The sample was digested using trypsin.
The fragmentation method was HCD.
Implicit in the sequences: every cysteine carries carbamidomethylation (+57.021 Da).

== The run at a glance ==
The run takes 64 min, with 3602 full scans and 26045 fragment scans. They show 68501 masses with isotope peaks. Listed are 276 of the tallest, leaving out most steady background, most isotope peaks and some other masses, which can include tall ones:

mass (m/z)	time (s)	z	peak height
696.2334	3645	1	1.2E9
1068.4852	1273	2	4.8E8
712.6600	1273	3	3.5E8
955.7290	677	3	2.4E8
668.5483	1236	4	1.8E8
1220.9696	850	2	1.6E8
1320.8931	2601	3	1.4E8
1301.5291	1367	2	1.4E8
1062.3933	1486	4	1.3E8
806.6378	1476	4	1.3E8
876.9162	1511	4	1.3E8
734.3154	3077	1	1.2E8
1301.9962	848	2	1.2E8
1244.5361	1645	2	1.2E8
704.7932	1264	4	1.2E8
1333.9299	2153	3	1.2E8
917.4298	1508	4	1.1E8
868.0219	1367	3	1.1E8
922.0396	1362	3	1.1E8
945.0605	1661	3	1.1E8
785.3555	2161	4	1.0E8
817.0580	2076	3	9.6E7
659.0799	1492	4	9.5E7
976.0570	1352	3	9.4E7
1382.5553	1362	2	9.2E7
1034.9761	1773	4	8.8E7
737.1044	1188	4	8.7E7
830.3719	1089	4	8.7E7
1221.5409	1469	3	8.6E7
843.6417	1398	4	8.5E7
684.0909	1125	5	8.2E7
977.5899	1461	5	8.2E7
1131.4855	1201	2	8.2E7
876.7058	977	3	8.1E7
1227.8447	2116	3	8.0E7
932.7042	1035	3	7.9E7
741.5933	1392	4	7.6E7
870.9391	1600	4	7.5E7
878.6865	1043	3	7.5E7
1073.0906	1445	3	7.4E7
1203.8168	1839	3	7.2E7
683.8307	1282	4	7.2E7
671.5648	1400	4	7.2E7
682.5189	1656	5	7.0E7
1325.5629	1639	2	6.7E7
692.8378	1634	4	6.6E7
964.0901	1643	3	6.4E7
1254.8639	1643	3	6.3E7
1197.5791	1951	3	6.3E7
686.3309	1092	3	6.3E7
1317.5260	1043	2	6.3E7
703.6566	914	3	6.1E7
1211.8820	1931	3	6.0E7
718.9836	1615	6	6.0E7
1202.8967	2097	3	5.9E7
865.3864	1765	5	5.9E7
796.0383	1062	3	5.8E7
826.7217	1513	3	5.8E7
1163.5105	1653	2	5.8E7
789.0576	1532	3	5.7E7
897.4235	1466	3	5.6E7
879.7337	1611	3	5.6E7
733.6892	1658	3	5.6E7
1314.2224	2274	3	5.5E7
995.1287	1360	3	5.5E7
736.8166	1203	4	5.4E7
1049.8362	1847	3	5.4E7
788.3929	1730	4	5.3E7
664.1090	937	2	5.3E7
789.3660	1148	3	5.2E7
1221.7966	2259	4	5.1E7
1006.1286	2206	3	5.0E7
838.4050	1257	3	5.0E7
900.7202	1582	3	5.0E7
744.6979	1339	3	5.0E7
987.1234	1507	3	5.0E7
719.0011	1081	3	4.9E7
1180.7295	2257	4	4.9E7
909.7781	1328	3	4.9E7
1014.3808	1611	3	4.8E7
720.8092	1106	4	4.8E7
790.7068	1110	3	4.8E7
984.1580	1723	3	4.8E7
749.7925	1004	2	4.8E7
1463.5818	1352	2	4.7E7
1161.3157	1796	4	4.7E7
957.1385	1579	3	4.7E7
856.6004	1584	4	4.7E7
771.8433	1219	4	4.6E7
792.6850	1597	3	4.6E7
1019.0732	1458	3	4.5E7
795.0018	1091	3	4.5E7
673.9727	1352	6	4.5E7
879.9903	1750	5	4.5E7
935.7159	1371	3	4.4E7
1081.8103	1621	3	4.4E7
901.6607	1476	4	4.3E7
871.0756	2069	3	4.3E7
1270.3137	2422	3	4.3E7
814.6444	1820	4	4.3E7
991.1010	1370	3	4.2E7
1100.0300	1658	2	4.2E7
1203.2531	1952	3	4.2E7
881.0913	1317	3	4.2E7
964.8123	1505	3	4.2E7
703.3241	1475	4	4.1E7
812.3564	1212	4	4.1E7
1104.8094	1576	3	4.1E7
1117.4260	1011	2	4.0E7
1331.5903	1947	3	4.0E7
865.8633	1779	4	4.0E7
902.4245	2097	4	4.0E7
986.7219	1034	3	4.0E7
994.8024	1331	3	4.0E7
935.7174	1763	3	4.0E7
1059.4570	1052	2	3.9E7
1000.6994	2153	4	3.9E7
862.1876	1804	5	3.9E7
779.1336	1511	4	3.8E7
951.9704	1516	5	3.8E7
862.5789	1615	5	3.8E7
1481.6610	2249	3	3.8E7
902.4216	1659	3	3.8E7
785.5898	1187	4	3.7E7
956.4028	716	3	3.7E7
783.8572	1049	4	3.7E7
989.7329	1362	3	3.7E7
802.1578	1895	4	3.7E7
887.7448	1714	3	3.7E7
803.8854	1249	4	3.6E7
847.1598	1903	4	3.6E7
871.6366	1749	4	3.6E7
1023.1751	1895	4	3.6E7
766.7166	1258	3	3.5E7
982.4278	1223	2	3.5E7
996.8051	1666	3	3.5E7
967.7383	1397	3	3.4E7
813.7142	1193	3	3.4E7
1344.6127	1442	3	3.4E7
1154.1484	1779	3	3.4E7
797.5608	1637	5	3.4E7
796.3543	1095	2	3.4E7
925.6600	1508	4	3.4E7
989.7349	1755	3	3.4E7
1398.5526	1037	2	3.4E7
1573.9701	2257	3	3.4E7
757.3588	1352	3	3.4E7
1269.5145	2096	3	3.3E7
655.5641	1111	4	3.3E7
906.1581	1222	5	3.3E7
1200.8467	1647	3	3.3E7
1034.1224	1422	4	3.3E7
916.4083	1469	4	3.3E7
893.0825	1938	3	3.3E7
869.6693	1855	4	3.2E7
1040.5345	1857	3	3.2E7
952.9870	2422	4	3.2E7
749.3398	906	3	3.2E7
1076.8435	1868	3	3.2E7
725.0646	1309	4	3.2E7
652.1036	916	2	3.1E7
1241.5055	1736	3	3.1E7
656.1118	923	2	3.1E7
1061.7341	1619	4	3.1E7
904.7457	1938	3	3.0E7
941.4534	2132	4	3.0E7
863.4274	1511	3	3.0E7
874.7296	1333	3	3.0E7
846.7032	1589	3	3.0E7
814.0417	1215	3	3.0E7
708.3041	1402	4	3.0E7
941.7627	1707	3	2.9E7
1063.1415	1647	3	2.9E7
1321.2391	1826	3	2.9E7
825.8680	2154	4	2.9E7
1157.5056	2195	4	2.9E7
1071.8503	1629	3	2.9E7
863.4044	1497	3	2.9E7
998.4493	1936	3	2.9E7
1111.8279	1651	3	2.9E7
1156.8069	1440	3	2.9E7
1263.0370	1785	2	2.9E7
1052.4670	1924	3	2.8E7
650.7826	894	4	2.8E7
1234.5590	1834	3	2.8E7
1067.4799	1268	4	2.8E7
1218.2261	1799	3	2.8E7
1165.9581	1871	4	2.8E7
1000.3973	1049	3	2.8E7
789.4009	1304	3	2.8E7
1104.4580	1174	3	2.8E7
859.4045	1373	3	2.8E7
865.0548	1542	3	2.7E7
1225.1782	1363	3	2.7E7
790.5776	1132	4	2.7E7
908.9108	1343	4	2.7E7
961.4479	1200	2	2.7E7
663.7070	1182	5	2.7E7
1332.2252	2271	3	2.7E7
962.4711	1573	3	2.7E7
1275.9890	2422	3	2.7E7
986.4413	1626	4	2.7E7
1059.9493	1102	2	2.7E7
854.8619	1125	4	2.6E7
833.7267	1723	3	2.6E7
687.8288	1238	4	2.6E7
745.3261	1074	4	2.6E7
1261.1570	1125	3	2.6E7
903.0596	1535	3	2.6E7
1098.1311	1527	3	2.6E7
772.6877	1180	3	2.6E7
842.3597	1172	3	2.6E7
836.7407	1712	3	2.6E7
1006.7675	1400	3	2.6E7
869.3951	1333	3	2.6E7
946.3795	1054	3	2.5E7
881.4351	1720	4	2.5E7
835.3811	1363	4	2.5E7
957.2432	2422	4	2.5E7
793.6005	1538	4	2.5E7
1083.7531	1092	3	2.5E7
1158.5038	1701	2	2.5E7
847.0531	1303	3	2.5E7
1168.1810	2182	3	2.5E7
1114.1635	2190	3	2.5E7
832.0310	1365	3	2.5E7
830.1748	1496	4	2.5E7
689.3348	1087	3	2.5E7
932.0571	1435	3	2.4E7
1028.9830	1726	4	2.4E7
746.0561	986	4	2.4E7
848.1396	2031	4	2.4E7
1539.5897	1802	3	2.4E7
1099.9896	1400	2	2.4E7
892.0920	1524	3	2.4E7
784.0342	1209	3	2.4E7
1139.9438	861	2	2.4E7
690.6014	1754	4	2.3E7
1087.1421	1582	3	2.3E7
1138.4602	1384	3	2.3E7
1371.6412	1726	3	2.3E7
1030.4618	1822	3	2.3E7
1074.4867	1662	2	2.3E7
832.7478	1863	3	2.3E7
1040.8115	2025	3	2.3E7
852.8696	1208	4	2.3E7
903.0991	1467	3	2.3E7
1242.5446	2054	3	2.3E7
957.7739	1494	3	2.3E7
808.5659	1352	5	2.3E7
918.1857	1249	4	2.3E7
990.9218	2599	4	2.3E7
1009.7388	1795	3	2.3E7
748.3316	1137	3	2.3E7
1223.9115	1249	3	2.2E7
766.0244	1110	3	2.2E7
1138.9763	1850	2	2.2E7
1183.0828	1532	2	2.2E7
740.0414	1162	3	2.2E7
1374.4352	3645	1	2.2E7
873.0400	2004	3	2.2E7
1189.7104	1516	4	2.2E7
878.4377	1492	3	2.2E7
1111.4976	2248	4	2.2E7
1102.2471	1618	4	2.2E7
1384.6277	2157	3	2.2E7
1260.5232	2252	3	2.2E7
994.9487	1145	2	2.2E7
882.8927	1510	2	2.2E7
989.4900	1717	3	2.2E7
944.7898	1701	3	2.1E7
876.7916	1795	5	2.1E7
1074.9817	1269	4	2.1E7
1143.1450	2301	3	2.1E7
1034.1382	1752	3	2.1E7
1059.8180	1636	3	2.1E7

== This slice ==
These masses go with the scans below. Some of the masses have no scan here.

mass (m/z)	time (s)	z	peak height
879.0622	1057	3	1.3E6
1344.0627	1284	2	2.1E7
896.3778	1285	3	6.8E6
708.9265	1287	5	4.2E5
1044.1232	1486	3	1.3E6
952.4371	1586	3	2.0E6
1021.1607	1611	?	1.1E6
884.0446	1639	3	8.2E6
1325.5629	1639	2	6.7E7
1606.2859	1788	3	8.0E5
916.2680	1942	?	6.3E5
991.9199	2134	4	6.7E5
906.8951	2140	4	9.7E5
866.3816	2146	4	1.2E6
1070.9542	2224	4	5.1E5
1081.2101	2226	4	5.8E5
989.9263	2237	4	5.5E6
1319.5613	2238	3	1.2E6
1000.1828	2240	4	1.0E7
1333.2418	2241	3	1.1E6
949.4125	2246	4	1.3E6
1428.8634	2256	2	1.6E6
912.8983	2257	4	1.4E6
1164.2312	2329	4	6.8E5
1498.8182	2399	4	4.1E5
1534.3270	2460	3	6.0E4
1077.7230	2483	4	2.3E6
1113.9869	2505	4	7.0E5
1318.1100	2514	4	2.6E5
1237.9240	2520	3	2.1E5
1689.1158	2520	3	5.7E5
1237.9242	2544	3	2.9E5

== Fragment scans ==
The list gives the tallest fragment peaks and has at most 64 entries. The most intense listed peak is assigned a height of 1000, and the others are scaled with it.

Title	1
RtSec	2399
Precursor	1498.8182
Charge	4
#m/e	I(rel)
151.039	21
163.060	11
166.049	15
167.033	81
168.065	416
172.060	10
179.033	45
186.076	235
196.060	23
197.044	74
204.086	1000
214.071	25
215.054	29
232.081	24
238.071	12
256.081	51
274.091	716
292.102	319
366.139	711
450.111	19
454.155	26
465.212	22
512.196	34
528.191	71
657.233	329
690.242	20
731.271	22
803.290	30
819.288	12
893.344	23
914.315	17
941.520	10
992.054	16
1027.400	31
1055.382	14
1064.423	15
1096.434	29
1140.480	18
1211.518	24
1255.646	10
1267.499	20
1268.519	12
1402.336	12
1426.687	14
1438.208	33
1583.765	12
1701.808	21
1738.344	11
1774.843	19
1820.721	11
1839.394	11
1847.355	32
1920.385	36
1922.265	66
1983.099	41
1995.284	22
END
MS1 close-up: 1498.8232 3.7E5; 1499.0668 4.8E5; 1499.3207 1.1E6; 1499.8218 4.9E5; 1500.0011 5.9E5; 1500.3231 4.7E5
Best match: not identified

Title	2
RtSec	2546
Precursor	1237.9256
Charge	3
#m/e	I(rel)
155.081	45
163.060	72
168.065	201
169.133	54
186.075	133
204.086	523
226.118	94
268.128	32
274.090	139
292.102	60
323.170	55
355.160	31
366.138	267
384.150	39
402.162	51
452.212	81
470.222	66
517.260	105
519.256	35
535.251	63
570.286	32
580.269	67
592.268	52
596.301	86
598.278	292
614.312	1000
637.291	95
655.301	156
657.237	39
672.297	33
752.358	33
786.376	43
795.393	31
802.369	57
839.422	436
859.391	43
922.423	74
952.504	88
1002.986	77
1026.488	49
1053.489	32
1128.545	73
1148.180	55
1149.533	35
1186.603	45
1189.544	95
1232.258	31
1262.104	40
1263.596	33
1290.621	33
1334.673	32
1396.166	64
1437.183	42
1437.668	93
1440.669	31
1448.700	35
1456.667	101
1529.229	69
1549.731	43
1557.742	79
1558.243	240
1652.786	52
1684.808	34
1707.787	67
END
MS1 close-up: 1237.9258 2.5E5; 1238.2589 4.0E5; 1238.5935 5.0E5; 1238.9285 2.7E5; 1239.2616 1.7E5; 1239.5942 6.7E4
Best match: TGDAGPVGPP[Oxidation]GPP[Oxidation]GPP[Oxidation]GPPGPPSAGFDFSFLPQPP[Oxidation]QEK (speculative)
Labelled peaks:
- 155.081: internal GP
- 226.118: internal PQ
- 268.128: internal GPP[Oxidation]
- 323.170: internal PQP
- 384.150: b5-H2O
- 402.162: b5
- 517.260: y4
- 519.256: internal PP[Oxidation]GPPG
- 535.251: internal PP[Oxidation]GPP[Oxidation]G
- 570.286: a7
- 580.269: b7-H2O
- 596.301: y5-H2O
- 598.278: b7
- 614.312: y5
- 637.291: b8-H2O
- 655.301: b8
- 752.358: b9
- 839.422: y7
- 922.423: b11
- 952.504: y8
- 1002.986: y18^2+
- 1128.545: y21^2+
- 1186.603: y10
- 1189.544: b14
- 1262.104: y24^2+
- 1290.621: y25^2+
- 1448.700: y12
- 1456.667: b17
- 1529.229: y30^2+
- 1557.742: y31^2+
- 1558.243: y31^2+ 13C
- 1652.786: y14
- 1707.787: b20

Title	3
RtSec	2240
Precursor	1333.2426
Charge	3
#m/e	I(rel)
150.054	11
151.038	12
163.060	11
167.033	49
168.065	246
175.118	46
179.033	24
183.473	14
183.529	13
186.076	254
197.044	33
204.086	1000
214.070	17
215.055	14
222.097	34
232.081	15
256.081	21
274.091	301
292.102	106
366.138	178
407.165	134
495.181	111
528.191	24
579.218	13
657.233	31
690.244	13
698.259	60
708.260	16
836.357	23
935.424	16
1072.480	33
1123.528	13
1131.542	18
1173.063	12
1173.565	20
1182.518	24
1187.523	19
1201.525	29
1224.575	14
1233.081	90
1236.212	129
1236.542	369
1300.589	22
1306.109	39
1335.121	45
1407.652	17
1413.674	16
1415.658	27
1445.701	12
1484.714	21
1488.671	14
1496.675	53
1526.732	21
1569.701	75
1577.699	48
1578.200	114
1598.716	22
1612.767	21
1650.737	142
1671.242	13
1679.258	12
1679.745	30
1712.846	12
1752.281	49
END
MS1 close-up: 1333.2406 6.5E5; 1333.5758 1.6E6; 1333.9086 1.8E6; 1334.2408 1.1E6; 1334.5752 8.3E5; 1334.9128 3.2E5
Best match: TN[Glycan:HexNAc4Hex3Fuc1NeuAc1]STFVQALVEHVKEECDR (good)
Labelled peaks:
- 168.065: HexNAc-2H2O
- 175.118: y1
- 186.076: HexNAc-H2O
- 204.086: HexNAc
- 274.091: NeuAc-H2O
- 292.102: NeuAc
- 366.138: HexHexNAc
- 528.191: Hex2HexNAc
- 579.218: y4
- 657.233: HexHexNAcNeuAc
- 690.244: y5-H2O
- 708.260: y5
- 836.357: y6
- 935.424: y7
- 1072.480: y8
- 1131.542: Y0^2+
- 1201.525: y9
- 1233.081: Y1^2+
- 1300.589: y10
- 1306.109: Y1+Fuc^2+
- 1407.652: Y2+Fuc^2+
- 1413.674: y11
- 1415.658: Y3^2+
- 1484.714: y12
- 1496.675: Y4^2+
- 1577.699: Y5^2+
- 1578.200: Y5^2+ 13C
- 1612.767: y13

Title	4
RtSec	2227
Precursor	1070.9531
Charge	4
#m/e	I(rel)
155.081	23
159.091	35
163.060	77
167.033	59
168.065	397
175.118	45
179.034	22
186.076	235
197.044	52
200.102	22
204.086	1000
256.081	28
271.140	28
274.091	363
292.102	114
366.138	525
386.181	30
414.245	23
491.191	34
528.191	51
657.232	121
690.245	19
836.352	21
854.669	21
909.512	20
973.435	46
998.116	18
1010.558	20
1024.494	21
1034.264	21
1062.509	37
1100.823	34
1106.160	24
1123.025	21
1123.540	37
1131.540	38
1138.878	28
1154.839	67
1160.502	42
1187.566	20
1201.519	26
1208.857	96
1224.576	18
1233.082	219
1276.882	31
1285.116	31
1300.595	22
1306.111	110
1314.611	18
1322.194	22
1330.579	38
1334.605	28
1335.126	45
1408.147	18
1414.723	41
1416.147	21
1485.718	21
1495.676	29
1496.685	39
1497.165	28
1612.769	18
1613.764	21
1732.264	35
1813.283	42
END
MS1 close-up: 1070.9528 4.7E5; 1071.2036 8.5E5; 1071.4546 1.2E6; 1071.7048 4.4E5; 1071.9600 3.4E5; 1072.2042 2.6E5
Best match: TN[Glycan:HexNAc3Hex6Fuc1NeuAc1]STFVQALVEHVKEECDR (good)
Labelled peaks:
- 168.065: HexNAc-2H2O
- 175.118: y1
- 186.076: HexNAc-H2O
- 200.102: internal QA
- 204.086: HexNAc
- 274.091: NeuAc-H2O
- 292.102: NeuAc
- 366.138: HexHexNAc
- 528.191: Hex2HexNAc
- 657.232: HexHexNAcNeuAc
- 690.245: y5-H2O
- 836.352: y6
- 998.116: Y4^3+
- 1131.540: Y0^2+
- 1201.519: y9
- 1233.082: Y1^2+
- 1300.595: y10
- 1306.111: Y1+Fuc^2+
- 1334.605: Y2^2+
- 1496.685: Y4^2+
- 1612.769: y13
- 1613.764: y13 13C

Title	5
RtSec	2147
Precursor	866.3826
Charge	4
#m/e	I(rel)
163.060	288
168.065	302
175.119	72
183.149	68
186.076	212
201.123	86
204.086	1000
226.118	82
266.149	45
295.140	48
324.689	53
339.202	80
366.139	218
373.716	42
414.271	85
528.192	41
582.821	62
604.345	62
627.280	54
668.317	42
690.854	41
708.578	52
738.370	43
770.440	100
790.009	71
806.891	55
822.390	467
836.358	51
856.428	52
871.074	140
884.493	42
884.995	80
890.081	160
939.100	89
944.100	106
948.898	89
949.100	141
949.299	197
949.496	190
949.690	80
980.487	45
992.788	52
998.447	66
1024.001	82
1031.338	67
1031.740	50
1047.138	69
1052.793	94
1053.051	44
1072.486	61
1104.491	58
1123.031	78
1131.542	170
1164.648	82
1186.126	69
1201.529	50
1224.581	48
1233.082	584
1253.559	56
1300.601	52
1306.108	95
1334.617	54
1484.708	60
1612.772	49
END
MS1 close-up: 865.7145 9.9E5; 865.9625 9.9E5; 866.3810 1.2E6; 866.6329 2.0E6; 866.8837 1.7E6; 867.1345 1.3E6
Best match: TN[Glycan:HexNAc2Hex4Fuc1]STFVQALVEHVKEECDR (good)
Labelled peaks:
- 168.065: HexNAc-2H2O
- 175.119: y1
- 186.076: HexNAc-H2O
- 204.086: HexNAc
- 366.139: HexHexNAc
- 528.192: Hex2HexNAc
- 806.891: y13^2+
- 822.390: Y1^3+
- 836.358: y6
- 856.428: y14^2+
- 871.074: Y1+Fuc^3+
- 890.081: Y2^3+
- 944.100: Y3^3+
- 980.487: y16^2+
- 1024.001: y17^2+
- 1072.486: y8
- 1131.542: Y0^2+
- 1201.529: y9
- 1233.082: Y1^2+
- 1300.601: y10
- 1306.108: Y1+Fuc^2+
- 1334.617: Y2^2+
- 1484.708: y12
- 1612.772: y13

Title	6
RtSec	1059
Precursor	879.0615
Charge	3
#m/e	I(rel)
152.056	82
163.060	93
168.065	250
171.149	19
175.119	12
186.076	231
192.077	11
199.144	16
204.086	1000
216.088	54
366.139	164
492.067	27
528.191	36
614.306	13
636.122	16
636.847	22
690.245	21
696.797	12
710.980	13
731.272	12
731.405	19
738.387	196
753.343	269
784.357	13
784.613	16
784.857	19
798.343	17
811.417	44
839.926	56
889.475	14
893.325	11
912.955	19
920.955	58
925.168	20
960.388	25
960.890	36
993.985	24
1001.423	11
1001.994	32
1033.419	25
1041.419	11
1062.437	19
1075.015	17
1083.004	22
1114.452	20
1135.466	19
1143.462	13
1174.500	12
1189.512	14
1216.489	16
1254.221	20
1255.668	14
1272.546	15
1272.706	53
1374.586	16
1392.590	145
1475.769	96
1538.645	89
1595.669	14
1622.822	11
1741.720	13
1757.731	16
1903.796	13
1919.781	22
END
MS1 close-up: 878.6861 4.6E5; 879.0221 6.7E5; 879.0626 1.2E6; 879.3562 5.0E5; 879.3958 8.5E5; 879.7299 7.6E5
Best match: VVAN[Glycan:HexNAc2Hex5Fuc1]GTGTQGQLK (good)
Labelled peaks:
- 168.065: HexNAc-2H2O
- 171.149: a2
- 186.076: HexNAc-H2O
- 199.144: b2
- 204.086: HexNAc
- 366.139: HexHexNAc
- 528.191: Hex2HexNAc
- 614.306: Y3^3+
- 636.847: Y0^2+
- 731.405: y7
- 738.387: Y1^2+
- 811.417: Y1+Fuc^2+
- 839.926: Y2^2+
- 889.475: y9
- 912.955: Y2+Fuc^2+
- 920.955: Y3^2+
- 1001.994: Y4^2+
- 1083.004: Y5^2+
- 1272.706: Y0
- 1475.769: Y1

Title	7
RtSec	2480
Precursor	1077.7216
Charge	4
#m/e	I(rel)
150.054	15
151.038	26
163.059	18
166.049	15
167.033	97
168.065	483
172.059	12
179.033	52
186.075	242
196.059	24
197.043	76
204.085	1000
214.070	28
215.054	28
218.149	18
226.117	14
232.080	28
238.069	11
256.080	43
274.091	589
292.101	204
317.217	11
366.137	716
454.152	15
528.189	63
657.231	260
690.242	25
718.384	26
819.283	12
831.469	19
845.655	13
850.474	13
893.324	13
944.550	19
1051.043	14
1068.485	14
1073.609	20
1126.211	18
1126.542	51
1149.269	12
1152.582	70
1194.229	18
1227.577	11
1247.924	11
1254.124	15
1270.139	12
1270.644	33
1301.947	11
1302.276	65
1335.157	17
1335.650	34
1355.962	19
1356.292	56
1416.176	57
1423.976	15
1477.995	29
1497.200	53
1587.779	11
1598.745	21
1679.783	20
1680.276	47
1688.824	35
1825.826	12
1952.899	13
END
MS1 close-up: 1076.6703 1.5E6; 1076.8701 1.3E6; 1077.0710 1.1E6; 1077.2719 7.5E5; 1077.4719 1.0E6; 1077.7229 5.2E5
Best match: VLSN[Glycan:HexNAc4Hex5NeuAc2]NSDANLELINTWVAK selected as M+2 (good)
Labelled peaks:
- 168.065: HexNAc-2H2O
- 186.075: HexNAc-H2O
- 204.085: HexNAc
- 218.149: y2
- 274.091: NeuAc-H2O
- 292.101: NeuAc
- 317.217: y3
- 366.137: HexHexNAc
- 528.189: Hex2HexNAc
- 657.231: HexHexNAcNeuAc
- 718.384: y6
- 831.469: y7
- 944.550: y8
- 1051.043: Y0^2+
- 1152.582: Y1^2+
- 1254.124: Y2^2+
- 1335.157: Y3^2+
- 1335.650: Y3^2+ 13C
- 1416.176: Y4^2+
- 1497.200: Y5^2+

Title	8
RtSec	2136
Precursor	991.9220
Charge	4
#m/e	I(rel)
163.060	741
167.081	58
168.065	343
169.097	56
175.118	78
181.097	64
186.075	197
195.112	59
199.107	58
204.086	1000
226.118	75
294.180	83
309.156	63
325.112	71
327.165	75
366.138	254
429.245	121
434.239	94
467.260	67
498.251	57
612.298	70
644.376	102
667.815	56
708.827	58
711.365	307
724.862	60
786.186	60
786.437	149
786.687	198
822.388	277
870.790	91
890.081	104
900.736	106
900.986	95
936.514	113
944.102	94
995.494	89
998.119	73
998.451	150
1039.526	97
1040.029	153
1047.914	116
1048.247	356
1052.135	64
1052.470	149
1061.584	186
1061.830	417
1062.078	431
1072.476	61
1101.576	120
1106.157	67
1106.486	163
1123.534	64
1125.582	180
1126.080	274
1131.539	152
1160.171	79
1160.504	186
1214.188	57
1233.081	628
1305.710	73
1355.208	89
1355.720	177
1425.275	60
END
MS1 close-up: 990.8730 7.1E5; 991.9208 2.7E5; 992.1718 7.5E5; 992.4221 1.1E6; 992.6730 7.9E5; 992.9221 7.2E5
Best match: unidentified

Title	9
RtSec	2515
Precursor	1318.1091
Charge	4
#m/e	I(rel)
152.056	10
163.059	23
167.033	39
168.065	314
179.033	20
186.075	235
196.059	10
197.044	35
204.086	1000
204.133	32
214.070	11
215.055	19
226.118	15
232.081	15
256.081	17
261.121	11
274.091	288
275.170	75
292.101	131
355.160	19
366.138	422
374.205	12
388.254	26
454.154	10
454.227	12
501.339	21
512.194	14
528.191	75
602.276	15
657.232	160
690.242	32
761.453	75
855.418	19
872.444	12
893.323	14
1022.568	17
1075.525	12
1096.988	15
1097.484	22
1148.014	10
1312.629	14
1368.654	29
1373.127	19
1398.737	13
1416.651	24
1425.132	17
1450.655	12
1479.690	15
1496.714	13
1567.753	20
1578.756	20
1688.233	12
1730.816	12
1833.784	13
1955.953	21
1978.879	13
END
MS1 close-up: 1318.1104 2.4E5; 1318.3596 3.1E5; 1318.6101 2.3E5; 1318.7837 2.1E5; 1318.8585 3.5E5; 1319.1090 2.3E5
Best match: not identified

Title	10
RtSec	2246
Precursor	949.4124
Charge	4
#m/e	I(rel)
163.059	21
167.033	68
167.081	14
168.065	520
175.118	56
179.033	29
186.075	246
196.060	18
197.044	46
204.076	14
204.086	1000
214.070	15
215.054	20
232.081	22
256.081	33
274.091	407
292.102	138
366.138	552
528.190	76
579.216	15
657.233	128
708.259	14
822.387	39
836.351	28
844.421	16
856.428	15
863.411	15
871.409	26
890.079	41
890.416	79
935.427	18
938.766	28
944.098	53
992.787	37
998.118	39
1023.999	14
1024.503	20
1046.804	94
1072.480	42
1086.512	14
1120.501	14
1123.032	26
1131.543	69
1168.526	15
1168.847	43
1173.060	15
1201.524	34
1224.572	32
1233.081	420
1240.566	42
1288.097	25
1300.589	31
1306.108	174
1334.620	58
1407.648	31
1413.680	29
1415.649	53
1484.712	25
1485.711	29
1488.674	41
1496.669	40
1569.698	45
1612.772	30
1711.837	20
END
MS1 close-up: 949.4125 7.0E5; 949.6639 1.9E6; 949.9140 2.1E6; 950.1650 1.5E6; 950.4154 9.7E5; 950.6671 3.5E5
Best match: TN[Glycan:HexNAc3Hex3Fuc1NeuAc1]STFVQALVEHVKEECDR (good)
Labelled peaks:
- 168.065: HexNAc-2H2O
- 175.118: y1
- 186.075: HexNAc-H2O
- 204.086: HexNAc
- 274.091: NeuAc-H2O
- 292.102: NeuAc
- 366.138: HexHexNAc
- 528.190: Hex2HexNAc
- 579.216: y4
- 657.233: HexHexNAcNeuAc
- 708.259: y5
- 822.387: Y1^3+
- 836.351: y6
- 856.428: y14^2+
- 890.079: Y2^3+
- 890.416: Y2^3+ 13C
- 935.427: y7
- 938.766: Y2+Fuc^3+
- 944.098: Y3^3+
- 998.118: Y4^3+
- 1023.999: y17^2+
- 1024.503: y17^2+ 13C
- 1072.480: y8
- 1131.543: Y0^2+
- 1201.524: y9
- 1233.081: Y1^2+
- 1300.589: y10
- 1306.108: Y1+Fuc^2+
- 1334.620: Y2^2+
- 1407.648: Y2+Fuc^2+
- 1413.680: y11
- 1415.649: Y3^2+
- 1484.712: y12
- 1485.711: y12 13C
- 1496.669: Y4^2+
- 1612.772: y13
- 1711.837: y14

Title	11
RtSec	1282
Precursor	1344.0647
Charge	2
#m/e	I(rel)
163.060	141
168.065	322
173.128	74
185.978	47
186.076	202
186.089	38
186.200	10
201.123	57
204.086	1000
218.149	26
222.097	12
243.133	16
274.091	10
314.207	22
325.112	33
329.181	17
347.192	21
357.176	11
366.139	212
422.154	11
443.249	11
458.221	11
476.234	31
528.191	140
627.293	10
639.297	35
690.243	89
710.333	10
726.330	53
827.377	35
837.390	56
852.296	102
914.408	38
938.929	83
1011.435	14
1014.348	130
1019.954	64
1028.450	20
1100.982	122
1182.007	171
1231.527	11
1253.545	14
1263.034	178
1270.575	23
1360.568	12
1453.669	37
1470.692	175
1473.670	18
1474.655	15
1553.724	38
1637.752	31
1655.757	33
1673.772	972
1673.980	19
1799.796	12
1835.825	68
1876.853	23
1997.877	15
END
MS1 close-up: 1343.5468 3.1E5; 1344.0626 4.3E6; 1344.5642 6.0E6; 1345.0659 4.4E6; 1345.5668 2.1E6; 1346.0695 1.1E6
Best match: TVLEN[Glycan:HexNAc2Hex5]STSYEEAK (good)
Labelled peaks:
- 168.065: HexNAc-2H2O
- 173.128: a2
- 186.076: HexNAc-H2O
- 201.123: b2
- 204.086: HexNAc
- 218.149: y2
- 243.133: internal LE
- 314.207: b3
- 329.181: y3-H2O
- 347.192: y3
- 357.176: internal LEN
- 366.139: HexHexNAc
- 422.154: internal YEE
- 443.249: b4
- 458.221: y4-H2O
- 476.234: y4
- 528.191: Hex2HexNAc
- 627.293: b6-NH3
- 639.297: y5
- 726.330: y6
- 827.377: y7
- 837.390: Y1^2+
- 914.408: y8
- 938.929: Y2^2+
- 1019.954: Y3^2+
- 1028.450: y9
- 1100.982: Y4^2+
- 1182.007: Y5^2+
- 1253.545: b11
- 1270.575: y11
- 1470.692: Y0
- 1673.772: Y1
- 1876.853: Y2

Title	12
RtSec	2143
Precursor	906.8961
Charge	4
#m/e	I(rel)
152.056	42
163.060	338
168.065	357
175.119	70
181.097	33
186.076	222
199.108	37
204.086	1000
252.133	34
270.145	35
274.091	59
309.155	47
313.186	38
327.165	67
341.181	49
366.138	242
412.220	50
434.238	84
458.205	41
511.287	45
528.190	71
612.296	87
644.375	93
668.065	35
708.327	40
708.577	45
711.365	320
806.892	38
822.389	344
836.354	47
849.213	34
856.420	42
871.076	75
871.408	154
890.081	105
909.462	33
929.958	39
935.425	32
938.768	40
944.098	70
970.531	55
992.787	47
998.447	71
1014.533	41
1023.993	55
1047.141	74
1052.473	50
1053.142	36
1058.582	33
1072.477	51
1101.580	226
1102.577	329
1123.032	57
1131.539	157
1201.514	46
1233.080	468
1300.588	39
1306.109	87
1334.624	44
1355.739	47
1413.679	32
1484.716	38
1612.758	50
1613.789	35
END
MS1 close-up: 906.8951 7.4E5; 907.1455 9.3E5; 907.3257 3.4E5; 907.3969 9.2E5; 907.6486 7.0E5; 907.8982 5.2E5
Best match: TNSTFVQALVEHVKEECDR with an N-glycan of about 1362 Da, composition not settled (good)
Labelled peaks:
- 168.065: HexNAc-2H2O
- 175.119: y1
- 186.076: HexNAc-H2O
- 204.086: HexNAc
- 313.186: internal QAL
- 366.138: HexHexNAc
- 528.190: Hex2HexNAc
- 708.327: Y3^4+
- 708.577: Y3^4+ 13C
- 806.892: y13^2+
- 822.389: Y1^3+
- 836.354: y6
- 856.420: y14^2+
- 871.076: Y1+Fuc^3+
- 871.408: Y1+Fuc^3+ 13C
- 890.081: Y2^3+
- 929.958: y15^2+
- 935.425: y7
- 938.768: Y2+Fuc^3+
- 944.098: Y3^3+
- 1023.993: y17^2+
- 1072.477: y8
- 1131.539: Y0^2+
- 1201.514: y9
- 1233.080: Y1^2+
- 1300.588: y10
- 1306.109: Y1+Fuc^2+
- 1334.624: Y2^2+
- 1413.679: y11
- 1484.716: y12
- 1612.758: y13

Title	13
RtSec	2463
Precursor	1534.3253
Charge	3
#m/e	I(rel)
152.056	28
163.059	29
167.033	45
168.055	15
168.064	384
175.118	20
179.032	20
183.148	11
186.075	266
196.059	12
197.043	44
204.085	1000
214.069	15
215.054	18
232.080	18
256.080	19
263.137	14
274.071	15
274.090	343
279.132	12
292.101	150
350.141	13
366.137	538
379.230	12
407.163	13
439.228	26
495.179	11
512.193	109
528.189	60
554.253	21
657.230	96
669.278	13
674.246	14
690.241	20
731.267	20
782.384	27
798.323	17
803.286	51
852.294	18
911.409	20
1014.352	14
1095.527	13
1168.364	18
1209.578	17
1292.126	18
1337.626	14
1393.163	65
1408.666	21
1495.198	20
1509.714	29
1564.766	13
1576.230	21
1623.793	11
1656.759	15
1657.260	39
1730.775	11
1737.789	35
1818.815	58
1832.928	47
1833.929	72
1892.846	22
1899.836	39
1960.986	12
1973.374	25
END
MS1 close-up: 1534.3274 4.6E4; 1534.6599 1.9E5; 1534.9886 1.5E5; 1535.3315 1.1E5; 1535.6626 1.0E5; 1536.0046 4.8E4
Best match: FN[Glycan:HexNAc3Hex6Fuc1NeuAc1]QTMQPLLTAQNALLEDDTYR (good)
Labelled peaks:
- 168.064: HexNAc-2H2O
- 175.118: y1
- 186.075: HexNAc-H2O
- 204.085: HexNAc
- 274.090: NeuAc-H2O
- 292.101: NeuAc
- 366.137: HexHexNAc
- 439.228: y3
- 512.193: HexHexNAcFuc
- 528.189: Hex2HexNAc
- 554.253: y4
- 657.230: HexHexNAcNeuAc
- 669.278: y5
- 798.323: y6
- 911.409: y7
- 1095.527: y9
- 1209.578: y10
- 1337.626: y11
- 1393.163: Y1^2+
- 1408.666: y12
- 1509.714: y13
- 1656.759: Y4^2+
- 1657.260: Y4^2+ 13C
- 1737.789: Y5^2+
- 1832.928: y16
- 1833.929: y16 13C
- 1960.986: y17

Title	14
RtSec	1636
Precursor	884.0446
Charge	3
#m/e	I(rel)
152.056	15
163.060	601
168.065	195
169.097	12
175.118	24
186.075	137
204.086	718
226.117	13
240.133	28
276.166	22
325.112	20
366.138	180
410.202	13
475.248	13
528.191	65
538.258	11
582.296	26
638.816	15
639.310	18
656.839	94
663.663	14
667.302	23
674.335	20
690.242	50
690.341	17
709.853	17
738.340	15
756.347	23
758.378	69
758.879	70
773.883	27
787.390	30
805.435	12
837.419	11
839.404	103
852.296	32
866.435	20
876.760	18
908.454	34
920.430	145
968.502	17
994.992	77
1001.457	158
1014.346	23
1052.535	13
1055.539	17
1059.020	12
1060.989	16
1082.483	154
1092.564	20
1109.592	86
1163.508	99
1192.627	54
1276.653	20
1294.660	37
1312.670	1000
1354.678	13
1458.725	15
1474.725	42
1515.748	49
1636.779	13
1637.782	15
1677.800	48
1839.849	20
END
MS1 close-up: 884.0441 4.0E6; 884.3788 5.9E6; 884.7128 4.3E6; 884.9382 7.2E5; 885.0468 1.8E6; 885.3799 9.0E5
Best match: GSLSYLNVTR carrying about 1541 Da of N-glycan of unsettled composition (good)
Labelled peaks:
- 168.065: HexNAc-2H2O
- 175.118: y1
- 186.075: HexNAc-H2O
- 204.086: HexNAc
- 240.133: b3-H2O
- 276.166: y2
- 366.138: HexHexNAc
- 528.191: Hex2HexNAc
- 656.839: Y1^2+
- 758.378: Y2^2+
- 758.879: Y2^2+ 13C
- 839.404: Y3^2+
- 920.430: Y4^2+
- 1001.457: Y5^2+
- 1109.592: Y0
- 1312.670: Y1
- 1515.748: Y2
- 1677.800: Y3
- 1839.849: Y4

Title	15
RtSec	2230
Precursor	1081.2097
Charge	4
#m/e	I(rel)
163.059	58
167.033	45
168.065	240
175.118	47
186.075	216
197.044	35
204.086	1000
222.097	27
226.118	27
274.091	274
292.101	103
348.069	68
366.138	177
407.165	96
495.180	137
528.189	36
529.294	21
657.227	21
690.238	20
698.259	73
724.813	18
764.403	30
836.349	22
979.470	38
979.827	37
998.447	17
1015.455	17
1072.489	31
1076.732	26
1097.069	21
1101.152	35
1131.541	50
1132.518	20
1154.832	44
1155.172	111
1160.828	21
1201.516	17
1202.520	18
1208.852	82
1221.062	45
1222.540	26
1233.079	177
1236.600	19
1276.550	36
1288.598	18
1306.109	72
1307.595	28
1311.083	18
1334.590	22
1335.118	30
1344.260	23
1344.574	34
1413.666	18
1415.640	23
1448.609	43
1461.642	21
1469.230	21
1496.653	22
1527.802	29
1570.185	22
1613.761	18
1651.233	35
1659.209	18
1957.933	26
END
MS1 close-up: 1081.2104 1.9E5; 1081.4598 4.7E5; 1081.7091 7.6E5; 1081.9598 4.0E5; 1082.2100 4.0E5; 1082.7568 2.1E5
Best match: TN[Glycan:HexNAc4Hex5Fuc1NeuAc1]STFVQALVEHVKEECDR (good)
Labelled peaks:
- 168.065: HexNAc-2H2O
- 175.118: y1
- 186.075: HexNAc-H2O
- 204.086: HexNAc
- 274.091: NeuAc-H2O
- 292.101: NeuAc
- 366.138: HexHexNAc
- 528.189: Hex2HexNAc
- 657.227: HexHexNAcNeuAc
- 836.349: y6
- 1131.541: Y0^2+
- 1201.516: y9
- 1202.520: y9 13C
- 1233.079: Y1^2+
- 1306.109: Y1+Fuc^2+
- 1413.666: y11
- 1415.640: Y3^2+
- 1496.653: Y4^2+

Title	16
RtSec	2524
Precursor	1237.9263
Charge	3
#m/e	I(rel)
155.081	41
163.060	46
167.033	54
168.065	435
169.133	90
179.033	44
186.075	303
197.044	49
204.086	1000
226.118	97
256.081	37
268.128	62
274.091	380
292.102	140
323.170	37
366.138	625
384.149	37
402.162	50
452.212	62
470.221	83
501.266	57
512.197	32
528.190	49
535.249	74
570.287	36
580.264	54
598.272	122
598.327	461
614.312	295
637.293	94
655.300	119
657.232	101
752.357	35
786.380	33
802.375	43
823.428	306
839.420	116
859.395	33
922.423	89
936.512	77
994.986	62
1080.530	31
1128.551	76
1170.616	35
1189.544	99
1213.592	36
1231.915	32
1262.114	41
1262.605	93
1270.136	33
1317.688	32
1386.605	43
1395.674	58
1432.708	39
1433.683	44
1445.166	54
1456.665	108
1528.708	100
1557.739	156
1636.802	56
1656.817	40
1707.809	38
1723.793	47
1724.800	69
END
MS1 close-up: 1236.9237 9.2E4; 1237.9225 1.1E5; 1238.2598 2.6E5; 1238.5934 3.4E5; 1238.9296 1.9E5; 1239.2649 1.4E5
Best match: TGDAGPVGPP[Oxidation]GPP[Oxidation]GPP[Oxidation]GPP[Oxidation]GPPSAGFDFSFLPQPPQEK (speculative)
Labelled peaks:
- 226.118: internal AGP
- 268.128: internal GPP[Oxidation]
- 323.170: internal PQP
- 384.149: b5-H2O
- 402.162: b5
- 452.212: internal PPQE
- 501.266: y4
- 535.249: internal PP[Oxidation]GPP[Oxidation]G
- 570.287: a7
- 580.264: b7-H2O
- 598.272: b7
- 598.327: y5
- 637.293: b8-H2O
- 655.300: b8
- 752.357: b9
- 823.428: y7
- 922.423: b11
- 936.512: y8
- 994.986: y18^2+
- 1128.551: y21^2+
- 1170.616: y10
- 1189.544: b14
- 1213.592: y23^2+
- 1231.915: precursor-H2O^3+
- 1262.114: y24^2+
- 1262.605: y24^2+ 13C
- 1317.688: y11
- 1395.674: y27^2+
- 1432.708: y12
- 1456.665: b17
- 1557.739: y31^2+
- 1636.802: y14
- 1707.809: y15
- 1723.793: b20
- 1724.800: b20 13C

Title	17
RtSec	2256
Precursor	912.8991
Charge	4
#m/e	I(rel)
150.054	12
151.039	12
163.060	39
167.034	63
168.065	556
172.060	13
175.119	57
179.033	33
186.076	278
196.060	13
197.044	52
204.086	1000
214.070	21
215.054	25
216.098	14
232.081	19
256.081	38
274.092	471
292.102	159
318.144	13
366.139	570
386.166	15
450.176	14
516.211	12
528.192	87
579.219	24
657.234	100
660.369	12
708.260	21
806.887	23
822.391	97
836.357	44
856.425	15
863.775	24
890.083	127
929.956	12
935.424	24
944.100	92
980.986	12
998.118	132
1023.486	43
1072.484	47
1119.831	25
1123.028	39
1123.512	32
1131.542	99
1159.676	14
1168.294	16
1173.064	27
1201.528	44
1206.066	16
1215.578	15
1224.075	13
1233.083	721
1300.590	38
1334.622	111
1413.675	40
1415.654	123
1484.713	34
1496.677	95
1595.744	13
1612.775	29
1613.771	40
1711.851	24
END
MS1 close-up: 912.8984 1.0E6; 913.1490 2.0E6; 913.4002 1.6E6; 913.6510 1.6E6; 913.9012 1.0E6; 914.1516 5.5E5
Best match: TN[Glycan:HexNAc3Hex3NeuAc1]STFVQALVEHVKEECDR (good)
Labelled peaks:
- 168.065: HexNAc-2H2O
- 175.119: y1
- 186.076: HexNAc-H2O
- 204.086: HexNAc
- 216.098: b2
- 274.092: NeuAc-H2O
- 292.102: NeuAc
- 366.139: HexHexNAc
- 386.166: b4-H2O
- 450.176: y3
- 528.192: Hex2HexNAc
- 579.219: y4
- 657.234: HexHexNAcNeuAc
- 708.260: y5
- 806.887: y13^2+
- 822.391: Y1^3+
- 836.357: y6
- 856.425: y14^2+
- 890.083: Y2^3+
- 929.956: y15^2+
- 935.424: y7
- 944.100: Y3^3+
- 998.118: Y4^3+
- 1072.484: y8
- 1131.542: Y0^2+
- 1201.528: y9
- 1233.083: Y1^2+
- 1300.590: y10
- 1334.622: Y2^2+
- 1413.675: y11
- 1415.654: Y3^2+
- 1484.713: y12
- 1496.677: Y4^2+
- 1595.744: y13-NH3
- 1612.775: y13
- 1613.771: y13 13C
- 1711.851: y14

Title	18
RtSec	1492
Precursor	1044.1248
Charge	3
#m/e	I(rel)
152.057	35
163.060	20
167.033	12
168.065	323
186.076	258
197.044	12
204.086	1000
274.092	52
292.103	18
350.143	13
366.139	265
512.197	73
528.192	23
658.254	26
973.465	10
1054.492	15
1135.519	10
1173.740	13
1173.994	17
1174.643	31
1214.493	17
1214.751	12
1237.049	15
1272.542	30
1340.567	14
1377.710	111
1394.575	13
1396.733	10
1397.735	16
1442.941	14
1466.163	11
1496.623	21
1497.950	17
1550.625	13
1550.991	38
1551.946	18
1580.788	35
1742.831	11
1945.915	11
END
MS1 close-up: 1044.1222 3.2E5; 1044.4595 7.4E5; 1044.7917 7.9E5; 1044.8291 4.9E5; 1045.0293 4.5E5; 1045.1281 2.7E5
Best match: not identified

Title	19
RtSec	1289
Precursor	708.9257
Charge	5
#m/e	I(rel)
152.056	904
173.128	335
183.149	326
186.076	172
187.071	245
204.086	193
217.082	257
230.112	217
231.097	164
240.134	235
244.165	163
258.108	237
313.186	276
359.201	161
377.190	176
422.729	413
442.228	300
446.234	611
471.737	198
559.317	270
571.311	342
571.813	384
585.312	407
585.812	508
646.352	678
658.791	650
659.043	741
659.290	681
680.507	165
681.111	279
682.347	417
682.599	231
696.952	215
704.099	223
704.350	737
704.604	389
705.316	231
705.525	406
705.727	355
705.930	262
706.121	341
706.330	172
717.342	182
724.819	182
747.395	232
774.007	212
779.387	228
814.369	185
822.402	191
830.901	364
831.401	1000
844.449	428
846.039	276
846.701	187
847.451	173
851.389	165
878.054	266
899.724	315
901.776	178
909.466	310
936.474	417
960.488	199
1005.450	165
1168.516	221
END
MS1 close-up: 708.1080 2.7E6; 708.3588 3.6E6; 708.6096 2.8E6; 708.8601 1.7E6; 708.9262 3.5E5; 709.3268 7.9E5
Best match: AAPHKAEGLEEADTGASGCHSHPEEQPTSISPSR (tentative)
Labelled peaks:
- 230.112: internal TGA
- 240.134: b3
- 258.108: internal AEG
- 359.201: y3
- 377.190: b4
- 422.729: y8^2+
- 446.234: y4
- 559.317: y5
- 646.352: y6
- 680.507: y32^5+
- 705.316: precursor-H2O^5+
- 705.525: precursor-NH3^5+
- 705.727: precursor-NH3^5+ 13C
- 705.930: precursor-NH3^5+ 13C2
- 747.395: y7
- 844.449: y8
- 899.724: b26^3+

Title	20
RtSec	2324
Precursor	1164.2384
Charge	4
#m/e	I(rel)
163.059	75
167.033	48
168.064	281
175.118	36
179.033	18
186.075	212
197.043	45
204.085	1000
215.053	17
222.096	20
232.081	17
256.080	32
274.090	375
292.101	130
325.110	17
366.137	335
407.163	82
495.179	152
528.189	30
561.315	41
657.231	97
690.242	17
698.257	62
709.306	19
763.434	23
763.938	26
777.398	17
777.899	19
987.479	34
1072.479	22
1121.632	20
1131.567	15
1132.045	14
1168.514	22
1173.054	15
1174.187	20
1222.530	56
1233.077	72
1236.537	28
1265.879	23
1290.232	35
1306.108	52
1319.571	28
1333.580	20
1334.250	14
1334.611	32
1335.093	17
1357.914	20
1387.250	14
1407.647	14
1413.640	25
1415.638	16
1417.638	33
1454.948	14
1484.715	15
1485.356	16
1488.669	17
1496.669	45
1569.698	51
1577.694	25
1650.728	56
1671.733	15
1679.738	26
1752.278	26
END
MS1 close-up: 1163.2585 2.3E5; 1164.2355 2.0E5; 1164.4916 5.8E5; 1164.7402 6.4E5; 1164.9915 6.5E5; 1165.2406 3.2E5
Best match: unknown

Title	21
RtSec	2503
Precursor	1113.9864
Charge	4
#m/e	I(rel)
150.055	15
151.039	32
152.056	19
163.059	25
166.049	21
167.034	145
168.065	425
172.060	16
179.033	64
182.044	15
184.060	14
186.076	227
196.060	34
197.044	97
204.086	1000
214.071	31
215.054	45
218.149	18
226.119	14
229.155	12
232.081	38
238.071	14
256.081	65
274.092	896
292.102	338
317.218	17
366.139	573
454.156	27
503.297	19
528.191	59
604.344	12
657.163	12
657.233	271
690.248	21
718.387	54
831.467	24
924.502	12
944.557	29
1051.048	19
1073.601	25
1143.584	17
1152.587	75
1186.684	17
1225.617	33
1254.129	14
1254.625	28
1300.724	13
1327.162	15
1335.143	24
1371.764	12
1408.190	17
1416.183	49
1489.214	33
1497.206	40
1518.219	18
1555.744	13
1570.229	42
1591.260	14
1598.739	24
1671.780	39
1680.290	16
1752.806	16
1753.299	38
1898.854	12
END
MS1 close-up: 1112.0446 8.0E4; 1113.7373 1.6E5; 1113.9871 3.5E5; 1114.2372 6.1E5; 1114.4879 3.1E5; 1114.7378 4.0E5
Best match: VLSN[Glycan:HexNAc4Hex5Fuc1NeuAc2]NSDANLELINTWVAK selected as M+1 (good)
Labelled peaks:
- 168.065: HexNAc-2H2O
- 186.076: HexNAc-H2O
- 204.086: HexNAc
- 218.149: y2
- 274.092: NeuAc-H2O
- 292.102: NeuAc
- 317.218: y3
- 366.139: HexHexNAc
- 503.297: y4
- 528.191: Hex2HexNAc
- 604.344: y5
- 657.233: HexHexNAcNeuAc
- 718.387: y6
- 831.467: y7
- 944.557: y8
- 1051.048: Y0^2+
- 1073.601: y9
- 1152.587: Y1^2+
- 1186.684: y10
- 1225.617: Y1+Fuc^2+
- 1254.129: Y2^2+
- 1254.625: Y2^2+ 13C
- 1300.724: y11
- 1327.162: Y2+Fuc^2+
- 1335.143: Y3^2+
- 1371.764: y12
- 1416.183: Y4^2+
- 1497.206: Y5^2+

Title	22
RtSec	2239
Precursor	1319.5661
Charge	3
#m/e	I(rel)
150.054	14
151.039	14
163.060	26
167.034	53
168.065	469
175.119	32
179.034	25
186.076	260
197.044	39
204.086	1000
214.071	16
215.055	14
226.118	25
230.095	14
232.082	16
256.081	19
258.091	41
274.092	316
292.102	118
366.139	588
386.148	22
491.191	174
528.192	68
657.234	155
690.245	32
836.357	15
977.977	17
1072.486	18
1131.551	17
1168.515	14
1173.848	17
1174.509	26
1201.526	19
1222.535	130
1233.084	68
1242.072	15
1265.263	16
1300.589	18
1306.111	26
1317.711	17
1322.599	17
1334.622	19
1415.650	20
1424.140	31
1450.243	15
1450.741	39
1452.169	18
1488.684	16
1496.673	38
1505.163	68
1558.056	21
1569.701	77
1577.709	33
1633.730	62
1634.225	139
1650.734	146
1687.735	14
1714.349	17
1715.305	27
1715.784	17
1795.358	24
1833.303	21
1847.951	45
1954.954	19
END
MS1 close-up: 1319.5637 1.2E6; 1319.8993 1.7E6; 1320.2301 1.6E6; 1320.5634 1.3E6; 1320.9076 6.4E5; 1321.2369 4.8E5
Best match: TN[Glycan:HexNAc3Hex4Fuc1NeuAc1]STFVQALVEHVKEECDR (good)
Labelled peaks:
- 168.065: HexNAc-2H2O
- 175.119: y1
- 186.076: HexNAc-H2O
- 204.086: HexNAc
- 274.092: NeuAc-H2O
- 292.102: NeuAc
- 366.139: HexHexNAc
- 528.192: Hex2HexNAc
- 657.234: HexHexNAcNeuAc
- 690.245: y5-H2O
- 836.357: y6
- 977.977: b17-H2O^2+
- 1072.486: y8
- 1131.551: Y0^2+
- 1201.526: y9
- 1233.084: Y1^2+
- 1300.589: y10
- 1306.111: Y1+Fuc^2+
- 1334.622: Y2^2+
- 1415.650: Y3^2+
- 1496.673: Y4^2+
- 1577.709: Y5^2+

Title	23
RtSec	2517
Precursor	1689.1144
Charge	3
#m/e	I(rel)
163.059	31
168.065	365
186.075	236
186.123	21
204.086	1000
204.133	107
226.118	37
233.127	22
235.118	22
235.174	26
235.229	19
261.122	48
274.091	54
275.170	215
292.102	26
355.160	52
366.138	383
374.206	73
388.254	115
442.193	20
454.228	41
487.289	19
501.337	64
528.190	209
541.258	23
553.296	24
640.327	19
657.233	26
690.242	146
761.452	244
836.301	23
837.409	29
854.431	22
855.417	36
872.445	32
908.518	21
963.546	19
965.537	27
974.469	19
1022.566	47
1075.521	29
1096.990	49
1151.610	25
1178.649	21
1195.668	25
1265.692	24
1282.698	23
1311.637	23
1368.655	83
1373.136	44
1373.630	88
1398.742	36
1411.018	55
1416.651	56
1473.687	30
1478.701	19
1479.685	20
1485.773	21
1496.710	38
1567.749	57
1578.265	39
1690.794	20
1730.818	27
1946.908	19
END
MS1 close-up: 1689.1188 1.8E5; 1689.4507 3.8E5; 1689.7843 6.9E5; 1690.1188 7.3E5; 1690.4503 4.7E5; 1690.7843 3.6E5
Best match: not identified

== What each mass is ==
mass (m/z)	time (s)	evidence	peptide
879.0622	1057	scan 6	VVAN[Glycan:HexNAc2Hex5Fuc1]GTGTQGQLK
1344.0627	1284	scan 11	TVLEN[Glycan:HexNAc2Hex5]STSYEEAK
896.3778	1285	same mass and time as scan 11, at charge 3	TVLEN[Glycan:HexNAc2Hex5]STSYEEAK
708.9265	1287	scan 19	AAPHKAEGLEEADTGASGCHSHPEEQPTSISPSR (uncertain)
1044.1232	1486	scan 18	no label
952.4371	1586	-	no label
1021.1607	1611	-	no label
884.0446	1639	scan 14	GSLSYLNVTR plus an N-glycan near 1541 Da; its composition is open
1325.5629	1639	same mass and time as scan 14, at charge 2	GSLSYLNVTR, glycosylated (about 1541 Da of glycan, composition uncertain)
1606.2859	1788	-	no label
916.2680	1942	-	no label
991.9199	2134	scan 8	no label
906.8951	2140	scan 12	TNSTFVQALVEHVKEECDR with an N-glycan of about 1362 Da, composition not settled
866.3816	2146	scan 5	TN[Glycan:HexNAc2Hex4Fuc1]STFVQALVEHVKEECDR
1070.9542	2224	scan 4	TN[Glycan:HexNAc3Hex6Fuc1NeuAc1]STFVQALVEHVKEECDR
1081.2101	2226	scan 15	TN[Glycan:HexNAc4Hex5Fuc1NeuAc1]STFVQALVEHVKEECDR
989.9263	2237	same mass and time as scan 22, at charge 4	TN[Glycan:HexNAc3Hex4Fuc1NeuAc1]STFVQALVEHVKEECDR
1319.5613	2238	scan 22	TN[Glycan:HexNAc3Hex4Fuc1NeuAc1]STFVQALVEHVKEECDR
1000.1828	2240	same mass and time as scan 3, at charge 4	TN[Glycan:HexNAc4Hex3Fuc1NeuAc1]STFVQALVEHVKEECDR
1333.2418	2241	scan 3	TN[Glycan:HexNAc4Hex3Fuc1NeuAc1]STFVQALVEHVKEECDR
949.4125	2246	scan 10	TN[Glycan:HexNAc3Hex3Fuc1NeuAc1]STFVQALVEHVKEECDR
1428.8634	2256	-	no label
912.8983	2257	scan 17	TN[Glycan:HexNAc3Hex3NeuAc1]STFVQALVEHVKEECDR
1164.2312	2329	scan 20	no label
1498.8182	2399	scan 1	no label
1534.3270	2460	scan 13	FN[Glycan:HexNAc3Hex6Fuc1NeuAc1]QTMQPLLTAQNALLEDDTYR
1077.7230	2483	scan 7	VLSN[Glycan:HexNAc4Hex5NeuAc2]NSDANLELINTWVAK selected as M+2
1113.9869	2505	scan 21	VLSN[Glycan:HexNAc4Hex5Fuc1NeuAc2]NSDANLELINTWVAK selected as M+1
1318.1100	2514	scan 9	no label
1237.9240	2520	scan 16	TGDAGPVGPP[Oxidation]GPP[Oxidation]GPP[Oxidation]GPP[Oxidation]GPPSAGFDFSFLPQPPQEK (only a guess)
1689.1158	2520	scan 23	no label
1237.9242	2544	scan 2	TGDAGPVGPP[Oxidation]GPP[Oxidation]GPP[Oxidation]GPPGPPSAGFDFSFLPQPP[Oxidation]QEK (only a guess)